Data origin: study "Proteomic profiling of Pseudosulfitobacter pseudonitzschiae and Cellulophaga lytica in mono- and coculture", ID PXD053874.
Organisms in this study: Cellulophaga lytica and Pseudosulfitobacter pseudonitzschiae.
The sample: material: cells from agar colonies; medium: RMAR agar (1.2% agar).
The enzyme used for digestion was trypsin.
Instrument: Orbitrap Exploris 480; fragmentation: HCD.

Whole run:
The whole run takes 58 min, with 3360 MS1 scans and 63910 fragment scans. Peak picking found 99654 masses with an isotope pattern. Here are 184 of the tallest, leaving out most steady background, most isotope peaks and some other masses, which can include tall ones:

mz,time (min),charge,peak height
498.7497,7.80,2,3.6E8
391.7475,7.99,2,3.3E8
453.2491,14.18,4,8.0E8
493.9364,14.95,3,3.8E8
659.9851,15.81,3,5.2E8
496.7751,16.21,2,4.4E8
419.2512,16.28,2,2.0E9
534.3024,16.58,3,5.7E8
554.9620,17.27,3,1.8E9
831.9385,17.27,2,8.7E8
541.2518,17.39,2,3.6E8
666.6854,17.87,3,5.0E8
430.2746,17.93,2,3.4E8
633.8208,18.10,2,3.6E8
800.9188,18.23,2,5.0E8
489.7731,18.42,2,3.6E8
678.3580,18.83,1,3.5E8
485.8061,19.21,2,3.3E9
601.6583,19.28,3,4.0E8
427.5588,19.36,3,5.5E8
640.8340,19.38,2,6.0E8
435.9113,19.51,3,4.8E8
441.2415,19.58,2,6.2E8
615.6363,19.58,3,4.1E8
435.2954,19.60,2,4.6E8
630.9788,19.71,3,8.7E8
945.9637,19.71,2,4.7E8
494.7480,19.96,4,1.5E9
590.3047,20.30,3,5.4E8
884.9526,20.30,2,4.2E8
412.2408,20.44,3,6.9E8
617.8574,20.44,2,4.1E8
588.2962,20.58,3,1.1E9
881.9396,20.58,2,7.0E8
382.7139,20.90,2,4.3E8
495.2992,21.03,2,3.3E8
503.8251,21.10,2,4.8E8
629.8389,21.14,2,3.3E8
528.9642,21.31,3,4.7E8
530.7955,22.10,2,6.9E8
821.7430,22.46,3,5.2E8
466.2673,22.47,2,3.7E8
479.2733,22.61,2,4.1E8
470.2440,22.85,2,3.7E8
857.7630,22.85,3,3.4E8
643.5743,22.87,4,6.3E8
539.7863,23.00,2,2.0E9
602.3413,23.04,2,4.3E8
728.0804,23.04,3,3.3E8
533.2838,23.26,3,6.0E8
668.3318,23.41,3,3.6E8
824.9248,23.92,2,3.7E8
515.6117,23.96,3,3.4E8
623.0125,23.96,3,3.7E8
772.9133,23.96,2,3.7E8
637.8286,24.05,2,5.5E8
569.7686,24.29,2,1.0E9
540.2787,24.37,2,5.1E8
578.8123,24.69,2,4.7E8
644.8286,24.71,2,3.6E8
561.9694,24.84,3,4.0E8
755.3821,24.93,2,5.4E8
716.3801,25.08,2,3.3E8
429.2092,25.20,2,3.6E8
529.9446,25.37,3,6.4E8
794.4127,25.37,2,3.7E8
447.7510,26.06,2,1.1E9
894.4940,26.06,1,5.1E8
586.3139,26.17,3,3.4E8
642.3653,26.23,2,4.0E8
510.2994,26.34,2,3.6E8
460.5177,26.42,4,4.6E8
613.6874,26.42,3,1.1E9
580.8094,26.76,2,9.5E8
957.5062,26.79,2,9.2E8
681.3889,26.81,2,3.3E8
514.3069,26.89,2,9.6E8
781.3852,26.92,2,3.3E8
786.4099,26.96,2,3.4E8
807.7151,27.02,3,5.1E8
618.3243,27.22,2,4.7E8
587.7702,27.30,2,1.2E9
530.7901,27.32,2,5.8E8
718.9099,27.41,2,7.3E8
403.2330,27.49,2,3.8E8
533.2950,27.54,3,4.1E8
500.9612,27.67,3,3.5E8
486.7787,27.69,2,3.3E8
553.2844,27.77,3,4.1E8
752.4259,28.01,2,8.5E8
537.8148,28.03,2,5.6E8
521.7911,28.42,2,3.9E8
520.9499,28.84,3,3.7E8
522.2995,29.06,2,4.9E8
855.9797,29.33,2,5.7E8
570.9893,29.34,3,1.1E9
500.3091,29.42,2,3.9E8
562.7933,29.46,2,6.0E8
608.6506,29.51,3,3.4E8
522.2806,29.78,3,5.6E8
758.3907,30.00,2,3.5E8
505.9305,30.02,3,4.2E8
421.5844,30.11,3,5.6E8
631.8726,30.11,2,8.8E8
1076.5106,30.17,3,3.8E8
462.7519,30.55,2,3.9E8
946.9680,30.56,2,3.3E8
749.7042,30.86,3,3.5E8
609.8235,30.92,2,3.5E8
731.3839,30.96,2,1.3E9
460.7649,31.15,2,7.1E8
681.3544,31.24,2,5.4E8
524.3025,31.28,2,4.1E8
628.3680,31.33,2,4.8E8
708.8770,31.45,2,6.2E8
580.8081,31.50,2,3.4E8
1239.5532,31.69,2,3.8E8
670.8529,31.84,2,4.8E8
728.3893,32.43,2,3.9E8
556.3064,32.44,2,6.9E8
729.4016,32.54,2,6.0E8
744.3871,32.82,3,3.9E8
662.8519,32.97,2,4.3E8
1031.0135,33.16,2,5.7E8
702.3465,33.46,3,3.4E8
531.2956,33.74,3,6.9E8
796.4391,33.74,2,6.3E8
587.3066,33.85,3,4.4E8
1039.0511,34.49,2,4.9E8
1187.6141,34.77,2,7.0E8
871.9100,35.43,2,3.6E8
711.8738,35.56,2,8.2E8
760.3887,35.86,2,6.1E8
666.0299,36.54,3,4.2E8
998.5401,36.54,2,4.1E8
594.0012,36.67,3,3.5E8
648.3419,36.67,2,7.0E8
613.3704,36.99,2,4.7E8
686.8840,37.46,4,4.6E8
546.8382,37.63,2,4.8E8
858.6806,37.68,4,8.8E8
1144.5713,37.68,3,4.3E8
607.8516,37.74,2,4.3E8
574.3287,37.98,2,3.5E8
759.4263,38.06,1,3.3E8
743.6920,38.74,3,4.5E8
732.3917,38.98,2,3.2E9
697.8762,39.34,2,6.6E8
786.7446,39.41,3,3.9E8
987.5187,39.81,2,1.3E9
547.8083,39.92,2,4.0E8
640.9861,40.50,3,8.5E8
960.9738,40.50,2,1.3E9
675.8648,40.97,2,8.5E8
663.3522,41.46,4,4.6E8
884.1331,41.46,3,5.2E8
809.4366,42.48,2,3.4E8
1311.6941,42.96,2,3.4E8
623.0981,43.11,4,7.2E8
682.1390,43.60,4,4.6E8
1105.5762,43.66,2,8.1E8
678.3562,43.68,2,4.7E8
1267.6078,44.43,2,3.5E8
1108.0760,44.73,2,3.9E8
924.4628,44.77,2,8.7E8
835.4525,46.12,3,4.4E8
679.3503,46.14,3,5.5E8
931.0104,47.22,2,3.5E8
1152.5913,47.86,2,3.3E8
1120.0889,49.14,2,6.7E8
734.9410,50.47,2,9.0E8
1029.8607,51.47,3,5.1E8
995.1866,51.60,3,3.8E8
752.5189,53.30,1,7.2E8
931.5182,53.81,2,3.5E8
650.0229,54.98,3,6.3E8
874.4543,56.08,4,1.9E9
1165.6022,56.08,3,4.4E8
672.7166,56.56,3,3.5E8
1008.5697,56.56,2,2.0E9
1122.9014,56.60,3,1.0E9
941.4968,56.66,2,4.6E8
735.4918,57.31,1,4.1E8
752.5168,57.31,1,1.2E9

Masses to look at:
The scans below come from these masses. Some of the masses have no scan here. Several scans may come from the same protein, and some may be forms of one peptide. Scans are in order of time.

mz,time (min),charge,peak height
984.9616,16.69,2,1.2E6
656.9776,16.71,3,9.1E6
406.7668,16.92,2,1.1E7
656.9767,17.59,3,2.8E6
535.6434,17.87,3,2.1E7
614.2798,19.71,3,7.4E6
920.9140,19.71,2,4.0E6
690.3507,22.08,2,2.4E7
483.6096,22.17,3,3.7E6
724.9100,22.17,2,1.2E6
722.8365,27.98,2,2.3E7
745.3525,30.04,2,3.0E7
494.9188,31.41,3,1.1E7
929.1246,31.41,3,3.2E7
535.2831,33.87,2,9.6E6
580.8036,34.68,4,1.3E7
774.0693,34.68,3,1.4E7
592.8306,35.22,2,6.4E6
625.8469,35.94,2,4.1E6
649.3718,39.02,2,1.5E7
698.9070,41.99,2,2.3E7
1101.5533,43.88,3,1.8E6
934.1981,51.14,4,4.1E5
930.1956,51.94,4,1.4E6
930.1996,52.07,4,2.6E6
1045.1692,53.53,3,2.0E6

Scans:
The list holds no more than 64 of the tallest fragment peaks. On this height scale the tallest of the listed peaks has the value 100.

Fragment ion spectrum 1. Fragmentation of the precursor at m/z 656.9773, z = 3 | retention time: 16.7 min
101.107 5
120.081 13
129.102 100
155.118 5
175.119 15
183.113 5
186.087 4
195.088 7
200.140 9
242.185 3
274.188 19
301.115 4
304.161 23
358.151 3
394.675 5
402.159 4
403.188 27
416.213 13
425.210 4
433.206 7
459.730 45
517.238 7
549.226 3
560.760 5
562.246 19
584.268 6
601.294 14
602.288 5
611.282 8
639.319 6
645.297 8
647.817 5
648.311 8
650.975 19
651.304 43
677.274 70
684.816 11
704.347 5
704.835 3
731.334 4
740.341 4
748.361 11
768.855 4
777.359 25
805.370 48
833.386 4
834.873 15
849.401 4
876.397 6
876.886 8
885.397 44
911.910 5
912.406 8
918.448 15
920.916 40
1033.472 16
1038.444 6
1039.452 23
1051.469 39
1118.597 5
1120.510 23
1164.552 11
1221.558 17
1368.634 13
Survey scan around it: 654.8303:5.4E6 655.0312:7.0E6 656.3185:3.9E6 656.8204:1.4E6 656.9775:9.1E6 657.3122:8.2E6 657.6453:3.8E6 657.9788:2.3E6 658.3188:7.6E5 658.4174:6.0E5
Explained peaks: {"175.119": "y1", "304.161": "y2", "433.206": "y3", "562.246": "y4", "677.274": "y5", "805.370": "y6", "403.188": "y6++", "918.448": "y7", "459.730": "y7++", "1033.472": "y8", "517.238": "y8++", "1120.510": "y9", "560.760": "y9++", "1221.558": "y10", "611.282": "y10++", "1368.634": "y11", "684.816": "y11++", "777.359": "y13++", "834.873": "y14++", "885.397": "y15++", "920.916": "y16++", "200.140": "b2", "416.213": "b4", "601.294": "b6", "748.361": "b7", "849.401": "b8", "425.210": "b8++", "1051.469": "b10", "1164.552": "b11", "704.347": "b13++", "768.855": "b14++", "833.386": "b15++", "394.675": "y6-NH3++", "740.341": "y12-NH3++", "876.397": "y15-H2O++", "876.886": "y15-NH3++", "911.910": "y16-H2O++", "912.406": "y16-NH3++", "183.113": "b2-NH3", "584.268": "b6-NH3", "731.334": "b7-NH3", "101.107": "a1", "650.975": "prec-H2O+++", "651.304": "prec-NH3+++", "186.087": "int. GQ", "242.185": "int. IK", "301.115": "int. DGQ", "402.159": "int. TDGQ", "120.081": "F immonium"}
Best match: KATDGQFTSDIKDEEER
Confidence in the match: 99%

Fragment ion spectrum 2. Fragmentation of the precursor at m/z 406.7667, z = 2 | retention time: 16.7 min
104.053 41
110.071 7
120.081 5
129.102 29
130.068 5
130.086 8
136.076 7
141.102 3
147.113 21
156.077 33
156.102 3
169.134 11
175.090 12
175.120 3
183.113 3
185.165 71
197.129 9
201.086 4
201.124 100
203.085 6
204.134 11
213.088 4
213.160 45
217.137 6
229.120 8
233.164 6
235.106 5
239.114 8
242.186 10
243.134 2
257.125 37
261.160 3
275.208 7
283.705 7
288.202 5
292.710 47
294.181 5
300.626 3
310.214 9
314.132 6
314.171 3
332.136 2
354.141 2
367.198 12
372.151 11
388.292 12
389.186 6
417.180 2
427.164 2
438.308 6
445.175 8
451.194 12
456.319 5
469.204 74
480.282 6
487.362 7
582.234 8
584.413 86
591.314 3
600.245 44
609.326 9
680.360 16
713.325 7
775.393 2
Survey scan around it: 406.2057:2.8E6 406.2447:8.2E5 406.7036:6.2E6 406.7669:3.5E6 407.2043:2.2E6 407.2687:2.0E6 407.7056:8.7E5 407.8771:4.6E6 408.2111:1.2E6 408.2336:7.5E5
Explained peaks: {"147.113": "y1", "275.208": "y2", "388.292": "y3", "487.362": "y4", "584.413": "y5", "292.710": "y5++", "229.120": "b2", "129.102": "y1-H2O", "130.086": "y1-NH3", "201.124": "a2", "310.214": "int. IPV", "438.308": "int. PVLK"}
Best match: DIPVLKK
Confidence in the match: 95%
Further peaks fit a co-eluting peptide: VLMPDTH (2+, m/z 406.70): y1 156.077, b2 213.160, y2 257.125, y3 372.151, y4 469.204, y5 600.245, y6 713.325

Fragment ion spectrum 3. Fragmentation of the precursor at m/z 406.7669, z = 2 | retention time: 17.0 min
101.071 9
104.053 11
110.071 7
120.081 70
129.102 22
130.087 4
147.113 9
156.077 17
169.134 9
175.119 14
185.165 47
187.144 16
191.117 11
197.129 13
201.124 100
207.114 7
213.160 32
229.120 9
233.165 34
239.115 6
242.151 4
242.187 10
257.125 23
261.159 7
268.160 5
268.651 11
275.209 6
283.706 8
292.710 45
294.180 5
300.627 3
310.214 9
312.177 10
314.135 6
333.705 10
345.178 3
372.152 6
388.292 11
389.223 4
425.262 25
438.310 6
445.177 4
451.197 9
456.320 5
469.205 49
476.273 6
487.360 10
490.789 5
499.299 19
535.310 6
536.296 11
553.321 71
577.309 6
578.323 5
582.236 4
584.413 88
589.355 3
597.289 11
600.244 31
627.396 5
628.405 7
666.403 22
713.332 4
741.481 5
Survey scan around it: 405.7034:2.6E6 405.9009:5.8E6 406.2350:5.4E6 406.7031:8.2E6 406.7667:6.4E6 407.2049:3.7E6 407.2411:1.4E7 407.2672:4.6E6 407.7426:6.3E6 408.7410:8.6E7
The same precursor as scan 2 and at about the same time. Shared peaks include that scan's b2, y1, y2, y3, y4, y5 and y5++.
Explained peaks: {"147.113": "y1", "275.209": "y2", "388.292": "y3", "487.360": "y4", "584.413": "y5", "292.710": "y5++", "229.120": "b2", "129.102": "y1-H2O", "130.087": "y1-NH3", "201.124": "a2", "310.214": "int. IPV", "438.310": "int. PVLK"}
Best match: DIPVLKK
Confidence in the match: 95%
Further peaks fit a co-eluting peptide: VLMPDTH (2+, m/z 406.70): y1 156.077, b2 213.160, y2 257.125, y3 372.152, y4 469.205, y5 600.244, y6 713.332

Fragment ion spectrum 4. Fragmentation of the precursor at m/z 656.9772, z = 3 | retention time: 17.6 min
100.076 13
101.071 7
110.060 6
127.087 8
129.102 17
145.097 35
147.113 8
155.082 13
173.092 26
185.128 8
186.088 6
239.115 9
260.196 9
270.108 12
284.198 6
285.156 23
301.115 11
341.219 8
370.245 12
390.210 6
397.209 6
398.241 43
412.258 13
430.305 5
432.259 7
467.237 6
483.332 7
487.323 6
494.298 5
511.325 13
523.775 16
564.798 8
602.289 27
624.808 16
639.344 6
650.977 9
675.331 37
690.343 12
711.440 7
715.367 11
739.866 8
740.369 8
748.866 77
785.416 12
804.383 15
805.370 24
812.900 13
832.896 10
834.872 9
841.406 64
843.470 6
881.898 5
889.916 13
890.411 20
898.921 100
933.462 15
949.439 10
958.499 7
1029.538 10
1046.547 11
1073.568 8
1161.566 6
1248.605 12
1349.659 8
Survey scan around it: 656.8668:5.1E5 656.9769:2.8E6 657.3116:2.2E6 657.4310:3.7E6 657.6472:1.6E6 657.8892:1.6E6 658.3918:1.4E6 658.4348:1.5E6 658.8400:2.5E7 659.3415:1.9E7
Explained peaks: {"147.113": "y1", "432.259": "y3", "690.343": "y5", "805.370": "y6", "933.462": "y7", "467.237": "y7++", "1046.547": "y8", "523.775": "y8++", "1161.566": "y9", "1248.605": "y10", "624.808": "y10++", "1349.659": "y11", "675.331": "y11++", "748.866": "y12++", "812.900": "y13++", "841.406": "y14++", "898.921": "y15++", "949.439": "y16++", "173.092": "b2", "129.102": "y1-H2O", "739.866": "y12-H2O++", "804.383": "y13-NH3++", "832.896": "y14-NH3++", "889.916": "y15-H2O++", "890.411": "y15-NH3++", "155.082": "b2-H2O", "270.108": "b3-H2O", "145.097": "a2", "650.977": "prec-H2O+++", "186.088": "int. GQ", "301.115": "int. DGQ", "101.071": "Q immonium", "740.369": "y12-H2O++ M+1"}
Best match: ATDGQFTSDIKDEEERK
Confidence in the match: 99%

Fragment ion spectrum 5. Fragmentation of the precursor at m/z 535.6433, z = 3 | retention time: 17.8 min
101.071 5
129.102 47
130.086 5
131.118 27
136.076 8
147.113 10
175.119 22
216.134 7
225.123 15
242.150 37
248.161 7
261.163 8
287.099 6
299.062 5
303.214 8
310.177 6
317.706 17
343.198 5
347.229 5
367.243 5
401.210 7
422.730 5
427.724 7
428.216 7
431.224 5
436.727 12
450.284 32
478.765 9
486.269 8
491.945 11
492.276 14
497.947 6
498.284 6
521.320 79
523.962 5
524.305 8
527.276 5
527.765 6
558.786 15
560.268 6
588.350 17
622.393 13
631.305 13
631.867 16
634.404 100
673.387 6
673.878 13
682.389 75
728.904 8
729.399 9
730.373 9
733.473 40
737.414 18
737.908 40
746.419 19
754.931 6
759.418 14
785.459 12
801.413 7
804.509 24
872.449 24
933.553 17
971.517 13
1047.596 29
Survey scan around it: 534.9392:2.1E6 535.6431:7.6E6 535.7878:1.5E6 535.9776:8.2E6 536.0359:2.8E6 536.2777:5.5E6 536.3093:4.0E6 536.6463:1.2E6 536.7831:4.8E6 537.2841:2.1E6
Explained peaks: {"175.119": "y1", "303.214": "y2", "450.284": "y3", "521.320": "y4", "261.163": "y4++", "634.404": "y5", "317.706": "y5++", "733.473": "y6", "367.243": "y6++", "804.509": "y7", "933.553": "y8", "1047.596": "y9", "524.305": "y9++", "588.350": "y10++", "631.867": "y11++", "682.389": "y12++", "746.419": "y13++", "497.947": "y13+++", "242.150": "b2", "343.198": "b3", "801.413": "b7", "401.210": "b7++", "872.449": "b8", "436.727": "b8++", "971.517": "b9", "673.387": "y12-H2O++", "673.878": "y12-NH3++", "737.414": "y13-H2O++", "737.908": "y13-NH3++", "225.123": "b2-NH3", "427.724": "b8-H2O++", "428.216": "b8-NH3++", "216.134": "int. SK", "431.224": "int. TSKN", "101.071": "Q immonium", "498.284": "y13+++ M+1"}
Best match: IQTSKNEAVLAFKR
Confidence in the match: 99%
Further peaks fit a co-eluting peptide: DGNYFKVTK (2+, m/z 536.28): y1 147.113, y2 248.161, b3 287.099, y3 347.229, y5 622.393, y6 785.459

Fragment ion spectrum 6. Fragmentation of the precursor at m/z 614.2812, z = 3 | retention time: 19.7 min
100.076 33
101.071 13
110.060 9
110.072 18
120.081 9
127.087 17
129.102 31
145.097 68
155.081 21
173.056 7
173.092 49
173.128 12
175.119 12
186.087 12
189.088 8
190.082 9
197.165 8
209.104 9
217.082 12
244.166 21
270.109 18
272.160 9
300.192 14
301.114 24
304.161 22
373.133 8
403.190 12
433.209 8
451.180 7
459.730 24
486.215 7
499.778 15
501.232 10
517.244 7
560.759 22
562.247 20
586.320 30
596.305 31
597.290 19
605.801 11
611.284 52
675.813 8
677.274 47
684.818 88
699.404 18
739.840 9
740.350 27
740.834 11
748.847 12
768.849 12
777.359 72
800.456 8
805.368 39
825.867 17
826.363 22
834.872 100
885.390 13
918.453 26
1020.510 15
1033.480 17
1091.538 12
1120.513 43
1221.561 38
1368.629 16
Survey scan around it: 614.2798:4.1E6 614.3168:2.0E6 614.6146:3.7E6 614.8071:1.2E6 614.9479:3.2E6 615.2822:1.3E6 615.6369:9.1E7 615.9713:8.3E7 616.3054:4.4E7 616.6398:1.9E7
Against scan 4, this peptide measures about 128.09 Da lighter. Recurring here: scan 4's b2. Moved by the same mass, divided by the ion's charge: that scan's y5 to 562.247 (y4 here), y6 to 677.274 (y5 here), y7 to 805.368 (y6 here), y7++ to 403.190 (y6++ here), y8 to 918.453 (y7 here).
Explained peaks: {"175.119": "y1", "304.161": "y2", "433.209": "y3", "562.247": "y4", "677.274": "y5", "805.368": "y6", "403.190": "y6++", "918.453": "y7", "459.730": "y7++", "1033.480": "y8", "517.244": "y8++", "1120.513": "y9", "560.759": "y9++", "1221.561": "y10", "611.284": "y10++", "1368.629": "y11", "684.818": "y11++", "748.847": "y12++", "777.359": "y13++", "834.872": "y14++", "885.390": "y15++", "173.092": "b2", "675.813": "y11-H2O++", "739.840": "y12-H2O++", "768.849": "y13-NH3++", "825.867": "y14-H2O++", "826.363": "y14-NH3++", "155.081": "b2-H2O", "270.109": "b3-H2O", "145.097": "a2", "173.056": "int. DG", "186.087": "int. GQ", "189.088": "int. TS", "217.082": "int. TD", "301.114": "int. DGQ", "451.180": "int. FTSD", "101.071": "Q immonium", "120.081": "F immonium"}
Best match: ATDGQFTSDIKDEEER
Confidence in the match: 99%

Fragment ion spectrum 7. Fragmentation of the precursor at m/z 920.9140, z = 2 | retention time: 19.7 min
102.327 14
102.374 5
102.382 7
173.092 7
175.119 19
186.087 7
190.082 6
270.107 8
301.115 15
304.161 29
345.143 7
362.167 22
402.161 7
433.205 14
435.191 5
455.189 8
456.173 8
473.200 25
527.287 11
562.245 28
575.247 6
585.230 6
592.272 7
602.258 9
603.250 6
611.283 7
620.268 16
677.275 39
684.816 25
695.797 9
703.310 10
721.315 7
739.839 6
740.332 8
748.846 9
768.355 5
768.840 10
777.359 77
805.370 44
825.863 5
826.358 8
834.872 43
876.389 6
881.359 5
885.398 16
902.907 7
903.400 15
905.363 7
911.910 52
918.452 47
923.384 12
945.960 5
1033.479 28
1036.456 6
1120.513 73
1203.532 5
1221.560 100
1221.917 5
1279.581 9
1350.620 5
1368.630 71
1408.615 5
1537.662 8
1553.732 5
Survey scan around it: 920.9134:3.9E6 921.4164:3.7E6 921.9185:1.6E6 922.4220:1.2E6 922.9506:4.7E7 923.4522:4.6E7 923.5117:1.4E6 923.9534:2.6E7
The same neutral mass as scan 6, at another charge and at about the same time. Recurring here: scan 6's y10, y10++, y11, y11++, y12++, y13++, y14++ and y15++.
Explained peaks: {"175.119": "y1", "304.161": "y2", "433.205": "y3", "562.245": "y4", "677.275": "y5", "805.370": "y6", "918.452": "y7", "1033.479": "y8", "1120.513": "y9", "1221.560": "y10", "611.283": "y10++", "1368.630": "y11", "684.816": "y11++", "748.846": "y12++", "777.359": "y13++", "834.872": "y14++", "885.398": "y15++", "173.092": "b2", "345.143": "b4", "473.200": "b5", "620.268": "b6", "721.315": "b7", "1036.456": "b10", "1279.581": "b12", "1408.615": "b13", "1537.662": "b14", "1350.620": "y11-H2O", "739.839": "y12-H2O++", "740.332": "y12-NH3++", "768.355": "y13-H2O++", "768.840": "y13-NH3++", "825.863": "y14-H2O++", "826.358": "y14-NH3++", "876.389": "y15-H2O++", "270.107": "b3-H2O", "455.189": "b5-H2O", "456.173": "b5-NH3", "602.258": "b6-H2O", "703.310": "b7-H2O", "905.363": "b9-H2O", "592.272": "a6", "911.910": "prec-H2O++", "186.087": "int. GQ", "301.115": "int. DGQ", "402.161": "int. TDGQ"}
Best match: ATDGQFTSDIKDEEER
Confidence in the match: 99%

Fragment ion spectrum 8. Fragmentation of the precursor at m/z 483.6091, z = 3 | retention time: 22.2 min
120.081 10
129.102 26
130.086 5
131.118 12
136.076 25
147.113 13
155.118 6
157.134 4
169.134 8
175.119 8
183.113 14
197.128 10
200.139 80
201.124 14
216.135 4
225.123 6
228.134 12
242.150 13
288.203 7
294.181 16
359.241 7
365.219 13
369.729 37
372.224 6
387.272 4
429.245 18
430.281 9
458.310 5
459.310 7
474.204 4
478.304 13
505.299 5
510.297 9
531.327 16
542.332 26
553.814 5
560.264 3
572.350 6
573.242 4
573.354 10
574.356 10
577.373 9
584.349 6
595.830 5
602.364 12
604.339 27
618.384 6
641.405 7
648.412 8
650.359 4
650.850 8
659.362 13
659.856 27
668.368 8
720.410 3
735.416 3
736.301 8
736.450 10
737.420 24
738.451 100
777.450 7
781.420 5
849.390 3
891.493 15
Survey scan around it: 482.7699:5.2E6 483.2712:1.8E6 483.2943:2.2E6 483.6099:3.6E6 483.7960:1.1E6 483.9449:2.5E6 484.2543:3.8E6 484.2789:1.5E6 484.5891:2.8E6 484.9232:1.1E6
Compared with scan 5, the neutral mass is about 156.10 Da lighter. The peaks in common include scan 5's b2. Moved by the same mass, divided by the ion's charge: that scan's y2 to 147.113 (y1 here), y3 to 294.181 (y2 here), y4 to 365.219 (y3 here), y4++ to 183.113 (y3++ here), y5 to 478.304 (y4 here).
Explained peaks: {"147.113": "y1", "294.181": "y2", "365.219": "y3", "183.113": "y3++", "478.304": "y4", "577.373": "y5", "648.412": "y6", "777.450": "y7", "891.493": "y8", "510.297": "y9++", "553.814": "y10++", "604.339": "y11++", "668.368": "y12++", "242.150": "b2", "129.102": "y1-H2O", "130.086": "y1-NH3", "595.830": "y11-NH3++", "659.362": "y12-H2O++", "659.856": "y12-NH3++", "225.123": "b2-NH3", "120.081": "F immonium"}
Best match: IQTSKNEAVLAFK
Confidence in the match: 99%
Further peaks fit a co-eluting peptide: ANSHYYIATAAIR (3+, m/z 484.25): y1 175.119, y2 288.203, y3 359.241, y4 430.281, y5 531.327, b5 573.242, y6 602.364, b6 736.301, b7 849.390

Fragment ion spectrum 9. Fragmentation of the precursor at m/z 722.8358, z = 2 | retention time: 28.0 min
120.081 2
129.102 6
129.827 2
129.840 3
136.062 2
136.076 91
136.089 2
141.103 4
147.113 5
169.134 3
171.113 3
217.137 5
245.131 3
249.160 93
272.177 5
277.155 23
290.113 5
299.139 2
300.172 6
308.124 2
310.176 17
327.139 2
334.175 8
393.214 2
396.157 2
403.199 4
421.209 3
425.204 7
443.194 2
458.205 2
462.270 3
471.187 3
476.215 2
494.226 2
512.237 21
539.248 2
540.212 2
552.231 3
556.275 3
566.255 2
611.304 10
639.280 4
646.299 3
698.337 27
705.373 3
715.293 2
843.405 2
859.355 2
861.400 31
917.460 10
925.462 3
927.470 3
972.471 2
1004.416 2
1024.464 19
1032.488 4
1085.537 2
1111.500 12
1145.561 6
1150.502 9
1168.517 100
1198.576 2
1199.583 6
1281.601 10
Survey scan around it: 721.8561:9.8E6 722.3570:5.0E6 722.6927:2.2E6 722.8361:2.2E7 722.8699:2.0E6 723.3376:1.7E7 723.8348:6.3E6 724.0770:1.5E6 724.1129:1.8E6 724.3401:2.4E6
Explained peaks: {"147.113": "y1", "310.176": "y2", "425.204": "y3", "512.237": "y4", "611.304": "y5", "698.337": "y6", "861.400": "y7", "1024.464": "y8", "1111.500": "y9", "1168.517": "y10", "1281.601": "y11", "277.155": "b2", "334.175": "b3", "421.209": "b4", "129.102": "y1-H2O", "494.226": "y4-H2O", "1150.502": "y10-H2O", "403.199": "b4-H2O", "249.160": "a2", "393.214": "a4", "171.113": "int. LG", "290.113": "int. GSY-H2O", "308.124": "int. GSY", "471.187": "int. GSYY", "136.076": "Y immonium"}
Best match: YLGSYYSVSDYK
Confidence in the match: 99%

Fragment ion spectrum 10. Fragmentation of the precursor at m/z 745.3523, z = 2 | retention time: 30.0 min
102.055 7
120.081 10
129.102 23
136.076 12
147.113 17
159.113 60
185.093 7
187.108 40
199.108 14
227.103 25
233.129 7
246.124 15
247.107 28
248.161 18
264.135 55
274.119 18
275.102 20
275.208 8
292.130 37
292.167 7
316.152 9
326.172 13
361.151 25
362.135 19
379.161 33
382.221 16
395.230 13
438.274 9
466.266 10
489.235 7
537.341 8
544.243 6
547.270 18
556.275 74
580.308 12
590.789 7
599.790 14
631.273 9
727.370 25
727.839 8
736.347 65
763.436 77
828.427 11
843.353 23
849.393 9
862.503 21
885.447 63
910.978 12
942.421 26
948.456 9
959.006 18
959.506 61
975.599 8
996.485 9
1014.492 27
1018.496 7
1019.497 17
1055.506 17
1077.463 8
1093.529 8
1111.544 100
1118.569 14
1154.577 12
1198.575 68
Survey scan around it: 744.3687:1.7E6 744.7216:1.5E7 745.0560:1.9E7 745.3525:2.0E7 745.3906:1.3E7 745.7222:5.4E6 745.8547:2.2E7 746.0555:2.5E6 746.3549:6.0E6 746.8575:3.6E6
Explained peaks: {"147.113": "y1", "248.161": "y2", "395.230": "y3", "466.266": "y4", "580.308": "y5", "828.427": "y7", "885.447": "y8", "1014.492": "y9", "1111.544": "y10", "556.275": "y10++", "1198.575": "y11", "599.790": "y11++", "292.130": "b2", "379.161": "b3", "129.102": "y1-H2O", "996.485": "y9-H2O", "1093.529": "y10-H2O", "547.270": "y10-H2O++", "590.789": "y11-H2O++", "274.119": "b2-H2O", "275.102": "b2-NH3", "361.151": "b3-H2O", "362.135": "b3-NH3", "1077.463": "b10-H2O", "264.135": "a2", "736.347": "prec-H2O++", "185.093": "int. SP", "199.108": "int. PE-CO", "227.103": "int. PE", "102.055": "E immonium", "120.081": "F immonium", "136.076": "Y immonium"}
Best match: QYSPEGTFNAFTK
Confidence in the match: 99%
Further peaks fit a co-eluting peptide: SVEPPYGESPDVIVPEVYKK (3+, m/z 744.72): b2 187.108, y2 275.208, b3 316.152, y3 438.274, y4 537.341, y6 763.436, y7 862.503

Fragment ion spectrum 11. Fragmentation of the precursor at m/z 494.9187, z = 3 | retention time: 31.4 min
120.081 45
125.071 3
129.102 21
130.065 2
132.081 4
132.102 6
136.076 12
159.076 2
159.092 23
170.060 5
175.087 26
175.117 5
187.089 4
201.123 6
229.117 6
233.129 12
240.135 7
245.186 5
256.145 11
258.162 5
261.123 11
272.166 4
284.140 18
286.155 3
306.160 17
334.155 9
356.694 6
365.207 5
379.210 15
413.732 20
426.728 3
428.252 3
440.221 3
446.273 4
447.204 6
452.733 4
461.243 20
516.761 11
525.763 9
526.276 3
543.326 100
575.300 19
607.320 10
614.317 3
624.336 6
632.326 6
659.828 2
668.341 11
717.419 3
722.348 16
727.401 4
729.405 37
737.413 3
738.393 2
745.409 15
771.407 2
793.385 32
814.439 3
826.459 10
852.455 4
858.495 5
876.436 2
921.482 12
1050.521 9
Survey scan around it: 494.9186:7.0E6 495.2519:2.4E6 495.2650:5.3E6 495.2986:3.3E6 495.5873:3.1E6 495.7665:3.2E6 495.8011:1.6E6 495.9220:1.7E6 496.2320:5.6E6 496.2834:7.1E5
Explained peaks: {"175.117": "y1", "379.210": "y3", "607.320": "y5", "722.348": "y6", "793.385": "y7", "921.482": "y8", "461.243": "y8++", "1050.521": "y9", "525.763": "y9++", "575.300": "y10++", "668.341": "y11++", "334.155": "b2", "876.436": "b7", "452.733": "y8-NH3++", "516.761": "y9-H2O++", "659.828": "y11-NH3++", "306.160": "a2", "428.252": "int. VEKA", "120.081": "F immonium", "159.092": "W immonium"}
Best match: FWVEKADIDGFR
Confidence in the match: 99%
Further peaks fit a co-eluting peptide: YPWPSIAR (2+, m/z 495.27): b2 261.123, y4 446.273, b3 447.204, y5 543.326, y6 729.405, y7 826.459

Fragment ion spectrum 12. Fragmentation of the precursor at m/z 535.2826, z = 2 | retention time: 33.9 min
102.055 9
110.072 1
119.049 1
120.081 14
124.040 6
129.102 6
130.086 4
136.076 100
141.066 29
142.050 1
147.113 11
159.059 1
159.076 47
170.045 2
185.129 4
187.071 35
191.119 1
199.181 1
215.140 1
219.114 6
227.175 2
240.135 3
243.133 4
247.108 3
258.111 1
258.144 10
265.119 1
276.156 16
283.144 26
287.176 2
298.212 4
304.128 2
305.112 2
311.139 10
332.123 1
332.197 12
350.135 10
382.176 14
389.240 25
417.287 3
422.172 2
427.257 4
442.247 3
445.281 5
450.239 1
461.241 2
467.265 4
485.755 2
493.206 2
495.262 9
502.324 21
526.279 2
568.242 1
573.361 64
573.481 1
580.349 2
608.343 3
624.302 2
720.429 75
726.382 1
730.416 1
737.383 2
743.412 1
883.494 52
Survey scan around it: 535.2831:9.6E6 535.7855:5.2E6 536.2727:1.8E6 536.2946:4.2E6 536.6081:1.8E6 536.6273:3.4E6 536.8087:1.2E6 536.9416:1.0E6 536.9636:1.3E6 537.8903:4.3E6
Explained peaks: {"147.113": "y1", "276.156": "y2", "389.240": "y3", "502.324": "y4", "573.361": "y5", "720.429": "y6", "883.494": "y7", "442.247": "y7++", "187.071": "b2", "350.135": "b3", "568.242": "b5", "129.102": "y1-H2O", "130.086": "y1-NH3", "258.144": "y2-H2O", "332.123": "b3-H2O", "159.076": "a2", "526.279": "prec-H2O++", "185.129": "int. AL", "191.119": "int. FA-CO", "199.181": "int. LL-CO", "215.140": "int. LE-CO", "219.114": "int. FA", "227.175": "int. LL", "243.133": "int. LE", "283.144": "int. YF-CO", "298.212": "int. ALL", "311.139": "int. YF", "332.197": "int. FAL", "382.176": "int. YFA", "427.257": "int. ALLE", "445.281": "int. FALL", "495.262": "int. YFAL", "102.055": "E immonium", "120.081": "F immonium", "136.076": "Y immonium"}
Best match: GEYFALLEK
Confidence in the match: 99%

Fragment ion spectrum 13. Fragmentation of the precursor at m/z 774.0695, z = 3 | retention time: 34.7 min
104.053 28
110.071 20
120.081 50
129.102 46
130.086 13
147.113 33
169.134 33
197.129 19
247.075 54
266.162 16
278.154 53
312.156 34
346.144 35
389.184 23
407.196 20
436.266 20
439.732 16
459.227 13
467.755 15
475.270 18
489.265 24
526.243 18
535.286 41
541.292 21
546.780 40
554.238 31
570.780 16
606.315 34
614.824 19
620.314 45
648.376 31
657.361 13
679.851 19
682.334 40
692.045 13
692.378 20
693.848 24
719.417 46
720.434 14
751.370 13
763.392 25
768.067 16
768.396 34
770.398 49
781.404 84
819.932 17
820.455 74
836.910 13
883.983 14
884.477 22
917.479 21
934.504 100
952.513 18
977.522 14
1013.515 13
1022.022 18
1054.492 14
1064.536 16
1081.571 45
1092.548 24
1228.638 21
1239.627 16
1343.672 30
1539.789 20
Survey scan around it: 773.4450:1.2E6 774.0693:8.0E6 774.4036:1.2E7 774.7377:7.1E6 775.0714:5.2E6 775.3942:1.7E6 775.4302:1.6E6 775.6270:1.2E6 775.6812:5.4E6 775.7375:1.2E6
Explained peaks: {"147.113": "y1", "278.154": "y2", "407.196": "y3", "535.286": "y4", "648.376": "y5", "719.417": "y6", "820.455": "y7", "934.504": "y8", "467.755": "y8++", "1081.571": "y9", "541.292": "y9++", "1228.638": "y10", "614.824": "y10++", "1343.672": "y11", "1539.789": "y13", "770.398": "y13++", "819.932": "y14++", "883.983": "y15++", "952.513": "y16++", "692.045": "y18+++", "247.075": "b2", "346.144": "b3", "554.238": "b5", "682.334": "b6", "781.404": "b7", "439.732": "b8++", "977.522": "b9", "489.265": "b9++", "1092.548": "b10", "546.780": "b10++", "1239.627": "b11", "620.314": "b11++", "693.848": "b12++", "836.910": "b15++", "1022.022": "b18++", "129.102": "y1-H2O", "130.086": "y1-NH3", "389.184": "y3-H2O", "917.479": "y8-NH3", "1064.536": "y9-NH3", "606.315": "y10-NH3++", "763.392": "b7-H2O", "1013.515": "b18-NH3++", "526.243": "a5", "768.067": "prec-H2O+++", "768.396": "prec-NH3+++", "169.134": "int. VP-CO", "197.129": "int. VP", "266.162": "int. HK", "312.156": "int. PVD", "436.266": "int. VAHK", "459.227": "int. PVDF", "104.053": "M immonium", "110.071": "H immonium", "120.081": "F immonium", "692.378": "y18+++ M+1", "884.477": "y15++ M+1"}
Best match: MDVAHKVPVDFFNTAIKEMK
Confidence in the match: 99%

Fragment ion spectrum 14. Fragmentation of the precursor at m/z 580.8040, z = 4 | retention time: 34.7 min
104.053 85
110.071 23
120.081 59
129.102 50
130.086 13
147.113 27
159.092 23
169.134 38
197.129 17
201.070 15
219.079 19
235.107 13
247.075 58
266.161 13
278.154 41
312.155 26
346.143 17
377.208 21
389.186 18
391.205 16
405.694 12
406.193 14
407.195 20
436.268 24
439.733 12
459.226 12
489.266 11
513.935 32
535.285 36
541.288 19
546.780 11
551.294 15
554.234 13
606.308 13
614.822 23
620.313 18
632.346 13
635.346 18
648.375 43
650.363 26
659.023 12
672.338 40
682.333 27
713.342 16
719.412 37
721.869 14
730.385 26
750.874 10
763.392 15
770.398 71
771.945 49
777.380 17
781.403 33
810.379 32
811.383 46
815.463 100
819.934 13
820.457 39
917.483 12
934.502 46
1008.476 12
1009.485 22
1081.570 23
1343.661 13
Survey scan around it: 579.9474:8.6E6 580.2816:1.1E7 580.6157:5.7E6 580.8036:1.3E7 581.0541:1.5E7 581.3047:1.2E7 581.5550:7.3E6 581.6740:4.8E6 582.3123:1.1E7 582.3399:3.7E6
Same neutral mass as scan 13, in a different charge state and at about the same time. Shared peaks include that scan's y7, y8, y9, y9++, y10++, y11, y13++ and y14++.
Explained peaks: {"147.113": "y1", "278.154": "y2", "407.195": "y3", "648.375": "y5", "719.412": "y6", "820.457": "y7", "934.502": "y8", "1081.570": "y9", "541.288": "y9++", "614.822": "y10++", "1343.661": "y11", "672.338": "y11++", "721.869": "y12++", "770.398": "y13++", "513.935": "y13+++", "819.934": "y14++", "635.346": "y16+++", "659.023": "y17+++", "730.385": "y19+++", "247.075": "b2", "346.143": "b3", "554.234": "b5", "682.333": "b6", "781.403": "b7", "391.205": "b7++", "439.733": "b8++", "489.266": "b9++", "546.780": "b10++", "620.313": "b11++", "750.874": "b13++", "129.102": "y1-H2O", "130.086": "y1-NH3", "389.186": "y3-H2O", "917.483": "y8-NH3", "606.308": "y10-NH3++", "763.392": "b7-H2O", "219.079": "a2", "169.134": "int. VP-CO", "197.129": "int. VP", "266.161": "int. HK", "312.155": "int. PVD", "436.268": "int. VAHK", "459.226": "int. PVDF", "104.053": "M immonium", "110.071": "H immonium", "120.081": "F immonium"}
Best match: MDVAHKVPVDFFNTAIKEMK
Confidence in the match: 99%

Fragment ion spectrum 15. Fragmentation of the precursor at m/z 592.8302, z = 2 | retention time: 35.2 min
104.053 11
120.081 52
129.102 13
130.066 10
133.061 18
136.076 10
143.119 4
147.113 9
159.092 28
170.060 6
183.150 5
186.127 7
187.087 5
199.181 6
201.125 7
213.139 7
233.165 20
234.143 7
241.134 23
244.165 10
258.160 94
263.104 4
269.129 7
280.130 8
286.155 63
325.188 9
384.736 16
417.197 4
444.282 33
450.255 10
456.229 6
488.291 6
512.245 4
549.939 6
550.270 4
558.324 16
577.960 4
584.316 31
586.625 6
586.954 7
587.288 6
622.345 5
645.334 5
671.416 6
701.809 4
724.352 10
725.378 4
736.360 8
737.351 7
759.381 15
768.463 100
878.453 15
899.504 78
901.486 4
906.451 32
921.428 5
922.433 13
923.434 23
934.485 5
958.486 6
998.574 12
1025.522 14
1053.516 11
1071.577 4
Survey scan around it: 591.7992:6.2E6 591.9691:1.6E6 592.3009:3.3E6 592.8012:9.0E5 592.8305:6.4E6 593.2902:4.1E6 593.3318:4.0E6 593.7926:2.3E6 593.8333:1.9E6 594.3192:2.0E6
Explained peaks: {"147.113": "y1", "234.143": "y2", "444.282": "y4", "558.324": "y5", "671.416": "y6", "768.463": "y7", "384.736": "y7++", "899.504": "y8", "450.255": "y8++", "998.574": "y9", "286.155": "b2", "417.197": "b3", "129.102": "y1-H2O", "724.352": "b6-NH3", "934.485": "b8-NH3", "258.160": "a2", "584.316": "prec-NH3++", "201.125": "int. IS", "325.188": "int. PIN", "456.229": "int. MPIN", "104.053": "M immonium", "159.092": "W immonium"}
Best match: WVMPINPISK
Confidence in the match: 99%

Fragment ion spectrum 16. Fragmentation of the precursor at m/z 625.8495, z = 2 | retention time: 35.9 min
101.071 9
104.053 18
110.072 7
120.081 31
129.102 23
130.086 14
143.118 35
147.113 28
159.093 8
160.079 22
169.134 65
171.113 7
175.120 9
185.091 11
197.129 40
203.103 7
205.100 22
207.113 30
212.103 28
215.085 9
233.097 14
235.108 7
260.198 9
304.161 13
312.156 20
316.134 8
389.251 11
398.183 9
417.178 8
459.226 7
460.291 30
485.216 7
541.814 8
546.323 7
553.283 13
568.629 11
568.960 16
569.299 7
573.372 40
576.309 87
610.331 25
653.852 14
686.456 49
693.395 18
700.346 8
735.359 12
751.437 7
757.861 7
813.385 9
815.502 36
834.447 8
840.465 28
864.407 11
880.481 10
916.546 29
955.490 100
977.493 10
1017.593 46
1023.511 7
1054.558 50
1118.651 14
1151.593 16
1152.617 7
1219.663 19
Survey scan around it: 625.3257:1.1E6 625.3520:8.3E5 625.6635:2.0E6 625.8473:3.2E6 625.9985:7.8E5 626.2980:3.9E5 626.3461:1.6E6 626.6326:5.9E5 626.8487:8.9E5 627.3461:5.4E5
Explained peaks: {"147.113": "y1", "260.198": "y2", "546.323": "y5", "693.395": "y6", "840.465": "y7", "955.490": "y8", "1054.558": "y9", "576.309": "y10++", "197.129": "b2", "129.102": "y1-H2O", "130.086": "y1-NH3", "169.134": "a2", "312.156": "int. PVD", "459.226": "int. PVDF", "120.081": "F immonium"}
Best match: VPVDFFNTAIK
Confidence in the match: 90%

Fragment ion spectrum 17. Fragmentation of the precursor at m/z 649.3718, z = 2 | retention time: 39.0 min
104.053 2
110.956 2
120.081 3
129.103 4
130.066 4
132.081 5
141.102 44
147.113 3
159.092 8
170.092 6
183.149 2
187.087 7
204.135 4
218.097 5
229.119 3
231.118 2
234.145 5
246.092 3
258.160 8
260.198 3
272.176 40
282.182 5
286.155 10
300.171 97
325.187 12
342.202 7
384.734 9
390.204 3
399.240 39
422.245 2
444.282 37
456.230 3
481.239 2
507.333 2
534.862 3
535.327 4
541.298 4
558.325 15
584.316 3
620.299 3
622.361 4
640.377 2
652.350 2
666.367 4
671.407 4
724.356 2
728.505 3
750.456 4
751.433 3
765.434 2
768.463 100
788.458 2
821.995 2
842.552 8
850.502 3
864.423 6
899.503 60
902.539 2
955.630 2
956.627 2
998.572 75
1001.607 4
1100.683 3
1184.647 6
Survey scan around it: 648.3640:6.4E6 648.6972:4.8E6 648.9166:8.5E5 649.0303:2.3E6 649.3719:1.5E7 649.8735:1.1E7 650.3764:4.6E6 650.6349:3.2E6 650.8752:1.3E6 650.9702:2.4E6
Compared with scan 15, the neutral mass is about 113.08 Da heavier. The peaks in common include scan 15's y2, y4, y5, y6, y7, y7++, y8 and y9. Shifted by that mass: scan 15's b2 to 399.240 (b3 here).
Explained peaks: {"147.113": "y1", "234.145": "y2", "444.282": "y4", "558.325": "y5", "671.407": "y6", "768.463": "y7", "384.734": "y7++", "899.503": "y8", "998.572": "y9", "1184.647": "y10", "300.171": "b2", "399.240": "b3", "129.103": "y1-H2O", "541.298": "y5-NH3", "750.456": "y7-H2O", "751.433": "y7-NH3", "584.316": "y10-NH3++", "272.176": "a2", "231.118": "int. VM", "258.160": "int. WV-CO", "286.155": "int. WV", "325.187": "int. PIN", "456.230": "int. MPIN", "535.327": "int. PINPI", "622.361": "int. PINPIS", "104.053": "M immonium", "159.092": "W immonium"}
Best match: IWVMPINPISK
Confidence in the match: 99%

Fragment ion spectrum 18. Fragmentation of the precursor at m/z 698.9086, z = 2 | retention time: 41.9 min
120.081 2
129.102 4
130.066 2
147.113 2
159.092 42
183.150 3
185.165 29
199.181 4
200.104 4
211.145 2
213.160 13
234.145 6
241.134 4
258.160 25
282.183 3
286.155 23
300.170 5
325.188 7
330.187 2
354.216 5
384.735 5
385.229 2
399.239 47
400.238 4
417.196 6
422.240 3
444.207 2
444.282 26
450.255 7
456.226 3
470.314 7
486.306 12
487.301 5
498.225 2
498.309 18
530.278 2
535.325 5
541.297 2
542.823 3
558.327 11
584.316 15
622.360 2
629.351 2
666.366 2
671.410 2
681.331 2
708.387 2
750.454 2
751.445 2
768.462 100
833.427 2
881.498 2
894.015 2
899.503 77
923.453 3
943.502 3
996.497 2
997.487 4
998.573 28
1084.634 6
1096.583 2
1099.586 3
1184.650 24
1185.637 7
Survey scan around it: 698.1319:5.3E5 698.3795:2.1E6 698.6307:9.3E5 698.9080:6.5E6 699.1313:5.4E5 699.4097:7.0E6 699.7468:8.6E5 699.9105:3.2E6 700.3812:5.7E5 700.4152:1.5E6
Against scan 17, the neutral mass is about 99.07 Da heavier. Recurring here: that scan's y4, y5, y6, y7, y7++, y8, y9 and y10. Moved by the same mass: scan 17's b2 to 399.239 (b3 here), b3 to 498.309 (b4 here).
Explained peaks: {"147.113": "y1", "234.145": "y2", "444.282": "y4", "558.327": "y5", "671.410": "y6", "768.462": "y7", "384.735": "y7++", "899.503": "y8", "450.255": "y8++", "998.573": "y9", "1184.650": "y10", "213.160": "b2", "399.239": "b3", "498.309": "b4", "629.351": "b5", "129.102": "y1-H2O", "541.297": "y5-NH3", "750.454": "y7-H2O", "881.498": "y8-H2O", "584.316": "y10-NH3++", "708.387": "b6-H2O", "185.165": "a2", "470.314": "a4", "183.150": "int. PI-CO", "211.145": "int. PI", "258.160": "int. WV-CO", "286.155": "int. WV", "300.170": "int. IW", "325.188": "int. PIN", "417.196": "int. WVM", "422.240": "int. PINP", "456.226": "int. MPIN", "530.278": "int. IWVM", "535.325": "int. PINPI", "622.360": "int. PINPIS", "159.092": "W immonium"}
Best match: VIWVMPINPISK
Confidence in the match: 99%

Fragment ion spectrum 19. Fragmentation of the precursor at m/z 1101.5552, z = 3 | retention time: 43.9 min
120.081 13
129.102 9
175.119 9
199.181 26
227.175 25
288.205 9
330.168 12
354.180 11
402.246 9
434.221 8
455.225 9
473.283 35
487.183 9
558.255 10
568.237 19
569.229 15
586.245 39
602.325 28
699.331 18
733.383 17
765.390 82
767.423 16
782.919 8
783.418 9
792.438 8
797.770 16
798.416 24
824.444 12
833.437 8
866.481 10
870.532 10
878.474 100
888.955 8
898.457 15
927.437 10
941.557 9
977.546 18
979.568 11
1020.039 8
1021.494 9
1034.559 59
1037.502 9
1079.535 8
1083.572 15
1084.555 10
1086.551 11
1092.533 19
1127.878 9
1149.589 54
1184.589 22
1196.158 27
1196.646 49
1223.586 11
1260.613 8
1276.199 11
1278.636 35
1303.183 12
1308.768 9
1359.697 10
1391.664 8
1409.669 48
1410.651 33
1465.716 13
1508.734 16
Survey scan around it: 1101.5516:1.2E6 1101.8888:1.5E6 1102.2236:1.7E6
Explained peaks: {"175.119": "y1", "288.205": "y2", "402.246": "y3", "473.283": "y4", "602.325": "y5", "765.390": "y6", "878.474": "y7", "977.546": "y8", "1034.559": "y9", "1149.589": "y10", "1278.636": "y11", "1409.669": "y12", "1508.734": "y13", "487.183": "b4", "586.245": "b5", "699.331": "b6", "927.437": "b8", "1184.589": "b10", "733.383": "b13++", "782.919": "b14++", "833.437": "b15++", "1260.613": "y11-H2O", "1391.664": "y12-H2O", "568.237": "b5-H2O", "569.229": "b5-NH3", "824.444": "b15-H2O++", "888.955": "b16-H2O++", "558.255": "a5", "330.168": "int. VTE", "783.418": "b14++ M+1"}
Best match: EENNVIVEKEPIAVTEVMEDGVIYEANIR
Confidence in the match: 99%

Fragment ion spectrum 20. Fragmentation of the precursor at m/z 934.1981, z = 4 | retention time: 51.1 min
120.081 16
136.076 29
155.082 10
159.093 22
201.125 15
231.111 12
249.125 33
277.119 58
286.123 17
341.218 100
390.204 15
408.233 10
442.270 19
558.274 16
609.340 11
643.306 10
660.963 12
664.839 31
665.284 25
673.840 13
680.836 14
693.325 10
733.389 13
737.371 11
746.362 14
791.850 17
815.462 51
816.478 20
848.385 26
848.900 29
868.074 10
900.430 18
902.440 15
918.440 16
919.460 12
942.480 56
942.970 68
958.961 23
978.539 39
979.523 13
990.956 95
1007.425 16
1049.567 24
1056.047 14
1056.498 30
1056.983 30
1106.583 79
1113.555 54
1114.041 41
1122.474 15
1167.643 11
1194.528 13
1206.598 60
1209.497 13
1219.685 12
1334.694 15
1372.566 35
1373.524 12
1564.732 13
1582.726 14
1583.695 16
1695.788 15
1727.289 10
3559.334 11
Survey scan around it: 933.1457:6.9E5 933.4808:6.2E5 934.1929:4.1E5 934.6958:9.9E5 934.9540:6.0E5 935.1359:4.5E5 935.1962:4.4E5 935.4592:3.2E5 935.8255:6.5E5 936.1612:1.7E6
Explained peaks: {"1122.474": "y9", "1209.497": "y10", "1372.566": "y11", "1695.788": "y14", "848.385": "y14++", "990.956": "y17++", "660.963": "y17+++", "1194.528": "y20++", "868.074": "y22+++", "673.840": "b12++", "558.274": "b10-NH3++", "664.839": "b12-H2O++", "746.362": "b13-H2O++", "286.123": "int. MPG", "609.340": "int. PGMPLI", "120.081": "F immonium", "136.076": "Y immonium"}
Best match: MPNNKEVFTALTYLMPGMPLIYSGQEYDM[Oxidation]AHR
Confidence in the match: 60%

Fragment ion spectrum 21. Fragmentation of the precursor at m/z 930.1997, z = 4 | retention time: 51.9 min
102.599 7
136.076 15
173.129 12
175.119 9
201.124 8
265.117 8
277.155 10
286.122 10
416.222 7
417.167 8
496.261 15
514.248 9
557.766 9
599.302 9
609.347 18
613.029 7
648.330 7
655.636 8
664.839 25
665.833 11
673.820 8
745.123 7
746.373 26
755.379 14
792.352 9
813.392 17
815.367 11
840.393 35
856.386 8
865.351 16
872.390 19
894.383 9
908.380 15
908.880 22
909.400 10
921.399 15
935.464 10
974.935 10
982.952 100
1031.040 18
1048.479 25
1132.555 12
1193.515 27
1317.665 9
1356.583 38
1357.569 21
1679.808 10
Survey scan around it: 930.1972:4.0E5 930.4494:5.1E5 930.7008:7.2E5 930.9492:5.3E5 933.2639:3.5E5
Explained peaks: {"175.119": "y1", "514.248": "y4", "792.352": "y6", "921.399": "y7", "1193.515": "y10", "1356.583": "y11", "1679.808": "y14", "840.393": "y14++", "982.952": "y17++", "655.636": "y17+++", "1048.479": "y18++", "813.392": "b7", "1132.555": "b10", "755.379": "b13++", "557.766": "b10-H2O++", "664.839": "b12-H2O++", "746.373": "b13-H2O++", "265.117": "int. TY", "277.155": "int. YL", "286.122": "int. MPG", "417.167": "int. MPGM", "496.261": "int. PGMPL", "609.347": "int. PGMPLI", "136.076": "Y immonium"}
Best match: MPNNKEVFTALTYLMPGMPLIYSGQEYDMAHR
Confidence in the match: 90%

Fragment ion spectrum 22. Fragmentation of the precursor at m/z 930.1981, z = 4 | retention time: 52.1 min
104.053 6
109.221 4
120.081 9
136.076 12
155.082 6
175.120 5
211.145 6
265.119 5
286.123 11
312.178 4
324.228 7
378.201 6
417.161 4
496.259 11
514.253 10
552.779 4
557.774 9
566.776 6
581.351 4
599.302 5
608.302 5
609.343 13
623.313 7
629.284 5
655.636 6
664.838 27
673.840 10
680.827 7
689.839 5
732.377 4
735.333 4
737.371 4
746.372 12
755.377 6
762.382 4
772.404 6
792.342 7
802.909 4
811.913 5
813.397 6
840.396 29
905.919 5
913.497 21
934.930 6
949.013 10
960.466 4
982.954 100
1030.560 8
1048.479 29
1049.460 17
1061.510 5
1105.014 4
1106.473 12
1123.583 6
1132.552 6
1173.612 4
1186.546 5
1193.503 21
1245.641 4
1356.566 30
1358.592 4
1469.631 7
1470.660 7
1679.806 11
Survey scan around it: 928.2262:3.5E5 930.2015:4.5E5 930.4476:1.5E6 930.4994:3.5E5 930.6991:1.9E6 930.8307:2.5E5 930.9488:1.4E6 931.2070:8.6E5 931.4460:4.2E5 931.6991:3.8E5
The same precursor as scan 21 and at about the same time. The peaks in common include scan 21's y6, y10, y11, y14, y14++, y17++, y17+++ and y18++.
Explained peaks: {"175.120": "y1", "312.178": "y2", "514.253": "y4", "629.284": "y5", "792.342": "y6", "1049.460": "y8", "1106.473": "y9", "1193.503": "y10", "1356.566": "y11", "1469.631": "y12", "735.333": "y12++", "1679.806": "y14", "840.396": "y14++", "905.919": "y15++", "982.954": "y17++", "655.636": "y17+++", "1048.479": "y18++", "1105.014": "y19++", "1186.546": "y20++", "813.397": "b7", "960.466": "b8", "1061.510": "b9", "1132.552": "b10", "566.776": "b10++", "1245.641": "b11", "623.313": "b11++", "673.840": "b12++", "755.377": "b13++", "811.913": "b14++", "557.774": "b10-H2O++", "664.838": "b12-H2O++", "746.372": "b13-H2O++", "802.909": "b14-H2O++", "155.082": "int. PG", "211.145": "int. PL", "265.119": "int. TY", "286.123": "int. MPG", "324.228": "int. PLI", "378.201": "int. LTY", "417.161": "int. MPGM", "496.259": "int. PGMPL", "609.343": "int. PGMPLI", "104.053": "M immonium", "120.081": "F immonium", "136.076": "Y immonium"}
Best match: MPNNKEVFTALTYLMPGMPLIYSGQEYDMAHR
Confidence in the match: 99%

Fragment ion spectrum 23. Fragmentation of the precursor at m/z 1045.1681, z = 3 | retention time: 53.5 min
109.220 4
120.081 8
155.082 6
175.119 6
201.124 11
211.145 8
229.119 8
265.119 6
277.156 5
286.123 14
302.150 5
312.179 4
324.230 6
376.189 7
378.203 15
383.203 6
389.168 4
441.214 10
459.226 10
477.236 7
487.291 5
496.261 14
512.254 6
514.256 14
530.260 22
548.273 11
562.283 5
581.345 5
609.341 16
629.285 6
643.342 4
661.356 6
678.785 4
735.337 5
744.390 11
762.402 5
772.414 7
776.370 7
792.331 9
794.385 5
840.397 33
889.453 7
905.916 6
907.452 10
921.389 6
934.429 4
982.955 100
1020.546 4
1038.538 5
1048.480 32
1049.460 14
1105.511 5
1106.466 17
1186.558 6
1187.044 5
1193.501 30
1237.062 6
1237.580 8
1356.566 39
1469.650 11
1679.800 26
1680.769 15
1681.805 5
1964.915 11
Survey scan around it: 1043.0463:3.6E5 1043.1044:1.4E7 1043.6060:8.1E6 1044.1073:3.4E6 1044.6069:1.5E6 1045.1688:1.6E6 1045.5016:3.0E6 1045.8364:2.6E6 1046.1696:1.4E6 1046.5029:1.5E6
Compared with scan 22, the neutral mass is about 584.28 Da lighter. Recurring here: scan 22's y12, y12++, y14, y14++, y15++, y17++, y18++ and y20++. Shifted by that mass: scan 22's b7 to 229.119 (b2 here), b8 to 376.189 (b3 here), b9 to 477.236 (b4 here), b10 to 548.273 (b5 here), b11 to 661.356 (b6 here).
Explained peaks: {"175.119": "y1", "312.179": "y2", "514.256": "y4", "629.285": "y5", "921.389": "y7", "1049.460": "y8", "1106.466": "y9", "1193.501": "y10", "1356.566": "y11", "678.785": "y11++", "1469.650": "y12", "735.337": "y12++", "1679.800": "y14", "840.397": "y14++", "905.916": "y15++", "934.429": "y16++", "1964.915": "y17", "982.955": "y17++", "1048.480": "y18++", "1186.558": "y20++", "1237.062": "y21++", "229.119": "b2", "376.189": "b3", "477.236": "b4", "548.273": "b5", "661.356": "b6", "762.402": "b7", "1038.538": "b9", "459.226": "b4-H2O", "530.260": "b5-H2O", "643.342": "b6-H2O", "744.390": "b7-H2O", "907.452": "b8-H2O", "1020.546": "b9-H2O", "201.124": "a2", "155.082": "int. PG", "211.145": "int. PL", "265.119": "int. TY", "277.156": "int. YL", "286.123": "int. MPG", "324.230": "int. PLI", "378.203": "int. LTY", "487.291": "int. PLIY", "496.261": "int. PGMPL", "609.341": "int. PGMPLI", "120.081": "F immonium"}
Best match: EVFTALTYLMPGMPLIYSGQEYDMAHR
Confidence in the match: 99%

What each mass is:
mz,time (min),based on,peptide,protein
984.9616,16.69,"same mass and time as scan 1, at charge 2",KATDGQFTSDIKDEEER,Alpha amylase catalytic region (F0RHH3)
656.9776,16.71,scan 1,KATDGQFTSDIKDEEER,Alpha amylase catalytic region (F0RHH3)
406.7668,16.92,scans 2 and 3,DIPVLKK,Alpha amylase catalytic region (F0RHH3)
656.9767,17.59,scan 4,ATDGQFTSDIKDEEERK,Alpha amylase catalytic region (F0RHH3)
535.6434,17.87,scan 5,IQTSKNEAVLAFKR,Alpha amylase catalytic region (F0RHH3)
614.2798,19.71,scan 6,ATDGQFTSDIKDEEER,Alpha amylase catalytic region (F0RHH3)
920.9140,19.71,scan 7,ATDGQFTSDIKDEEER,Alpha amylase catalytic region (F0RHH3)
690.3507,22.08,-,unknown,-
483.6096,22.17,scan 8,IQTSKNEAVLAFK,Alpha amylase catalytic region (F0RHH3)
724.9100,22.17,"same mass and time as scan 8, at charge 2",IQTSKNEAVLAFK,Alpha amylase catalytic region (F0RHH3)
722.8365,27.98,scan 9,YLGSYYSVSDYK,Alpha amylase catalytic region (F0RHH3)
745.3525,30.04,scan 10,QYSPEGTFNAFTK,Alpha amylase catalytic region (F0RHH3)
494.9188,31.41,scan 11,FWVEKADIDGFR,Alpha amylase catalytic region (F0RHH3)
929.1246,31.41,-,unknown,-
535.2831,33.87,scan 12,GEYFALLEK,Alpha amylase catalytic region (F0RHH3)
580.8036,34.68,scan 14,MDVAHKVPVDFFNTAIKEMK,Alpha amylase catalytic region (F0RHH3)
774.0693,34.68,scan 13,MDVAHKVPVDFFNTAIKEMK,Alpha amylase catalytic region (F0RHH3)
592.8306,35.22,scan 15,WVMPINPISK,Alpha amylase catalytic region (F0RHH3)
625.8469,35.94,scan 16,VPVDFFNTAIK,Alpha amylase catalytic region (F0RHH3)
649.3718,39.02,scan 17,IWVMPINPISK,Alpha amylase catalytic region (F0RHH3)
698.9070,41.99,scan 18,VIWVMPINPISK,Alpha amylase catalytic region (F0RHH3)
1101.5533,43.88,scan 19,EENNVIVEKEPIAVTEVMEDGVIYEANIR,Alpha amylase catalytic region (F0RHH3)
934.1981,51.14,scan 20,MPNNKEVFTALTYLMPGMPLIYSGQEYDM[Oxidation]AHR (uncertain),"Alpha amylase catalytic region (F0RHH3), if the peptide is right"
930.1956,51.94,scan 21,MPNNKEVFTALTYLMPGMPLIYSGQEYDMAHR,Alpha amylase catalytic region (F0RHH3)
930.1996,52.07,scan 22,MPNNKEVFTALTYLMPGMPLIYSGQEYDMAHR,Alpha amylase catalytic region (F0RHH3)
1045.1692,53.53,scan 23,EVFTALTYLMPGMPLIYSGQEYDMAHR,Alpha amylase catalytic region (F0RHH3)

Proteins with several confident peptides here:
- Scans 1, 2, 3, 4, 5, 6, 7, 8, 9, 10, 11, 12, 13, 14, 15, 16, 17, 18, 19, 21, 22 and 23: 18 peptides of Alpha amylase catalytic region (Celly_2422, F0RHH3). These scans cover residues 24-72, 77-88, 92-109, 111-122, 216-247, 330-361, 375-383 and 406-419 of its 477 residues. Scan 20 may belong here too.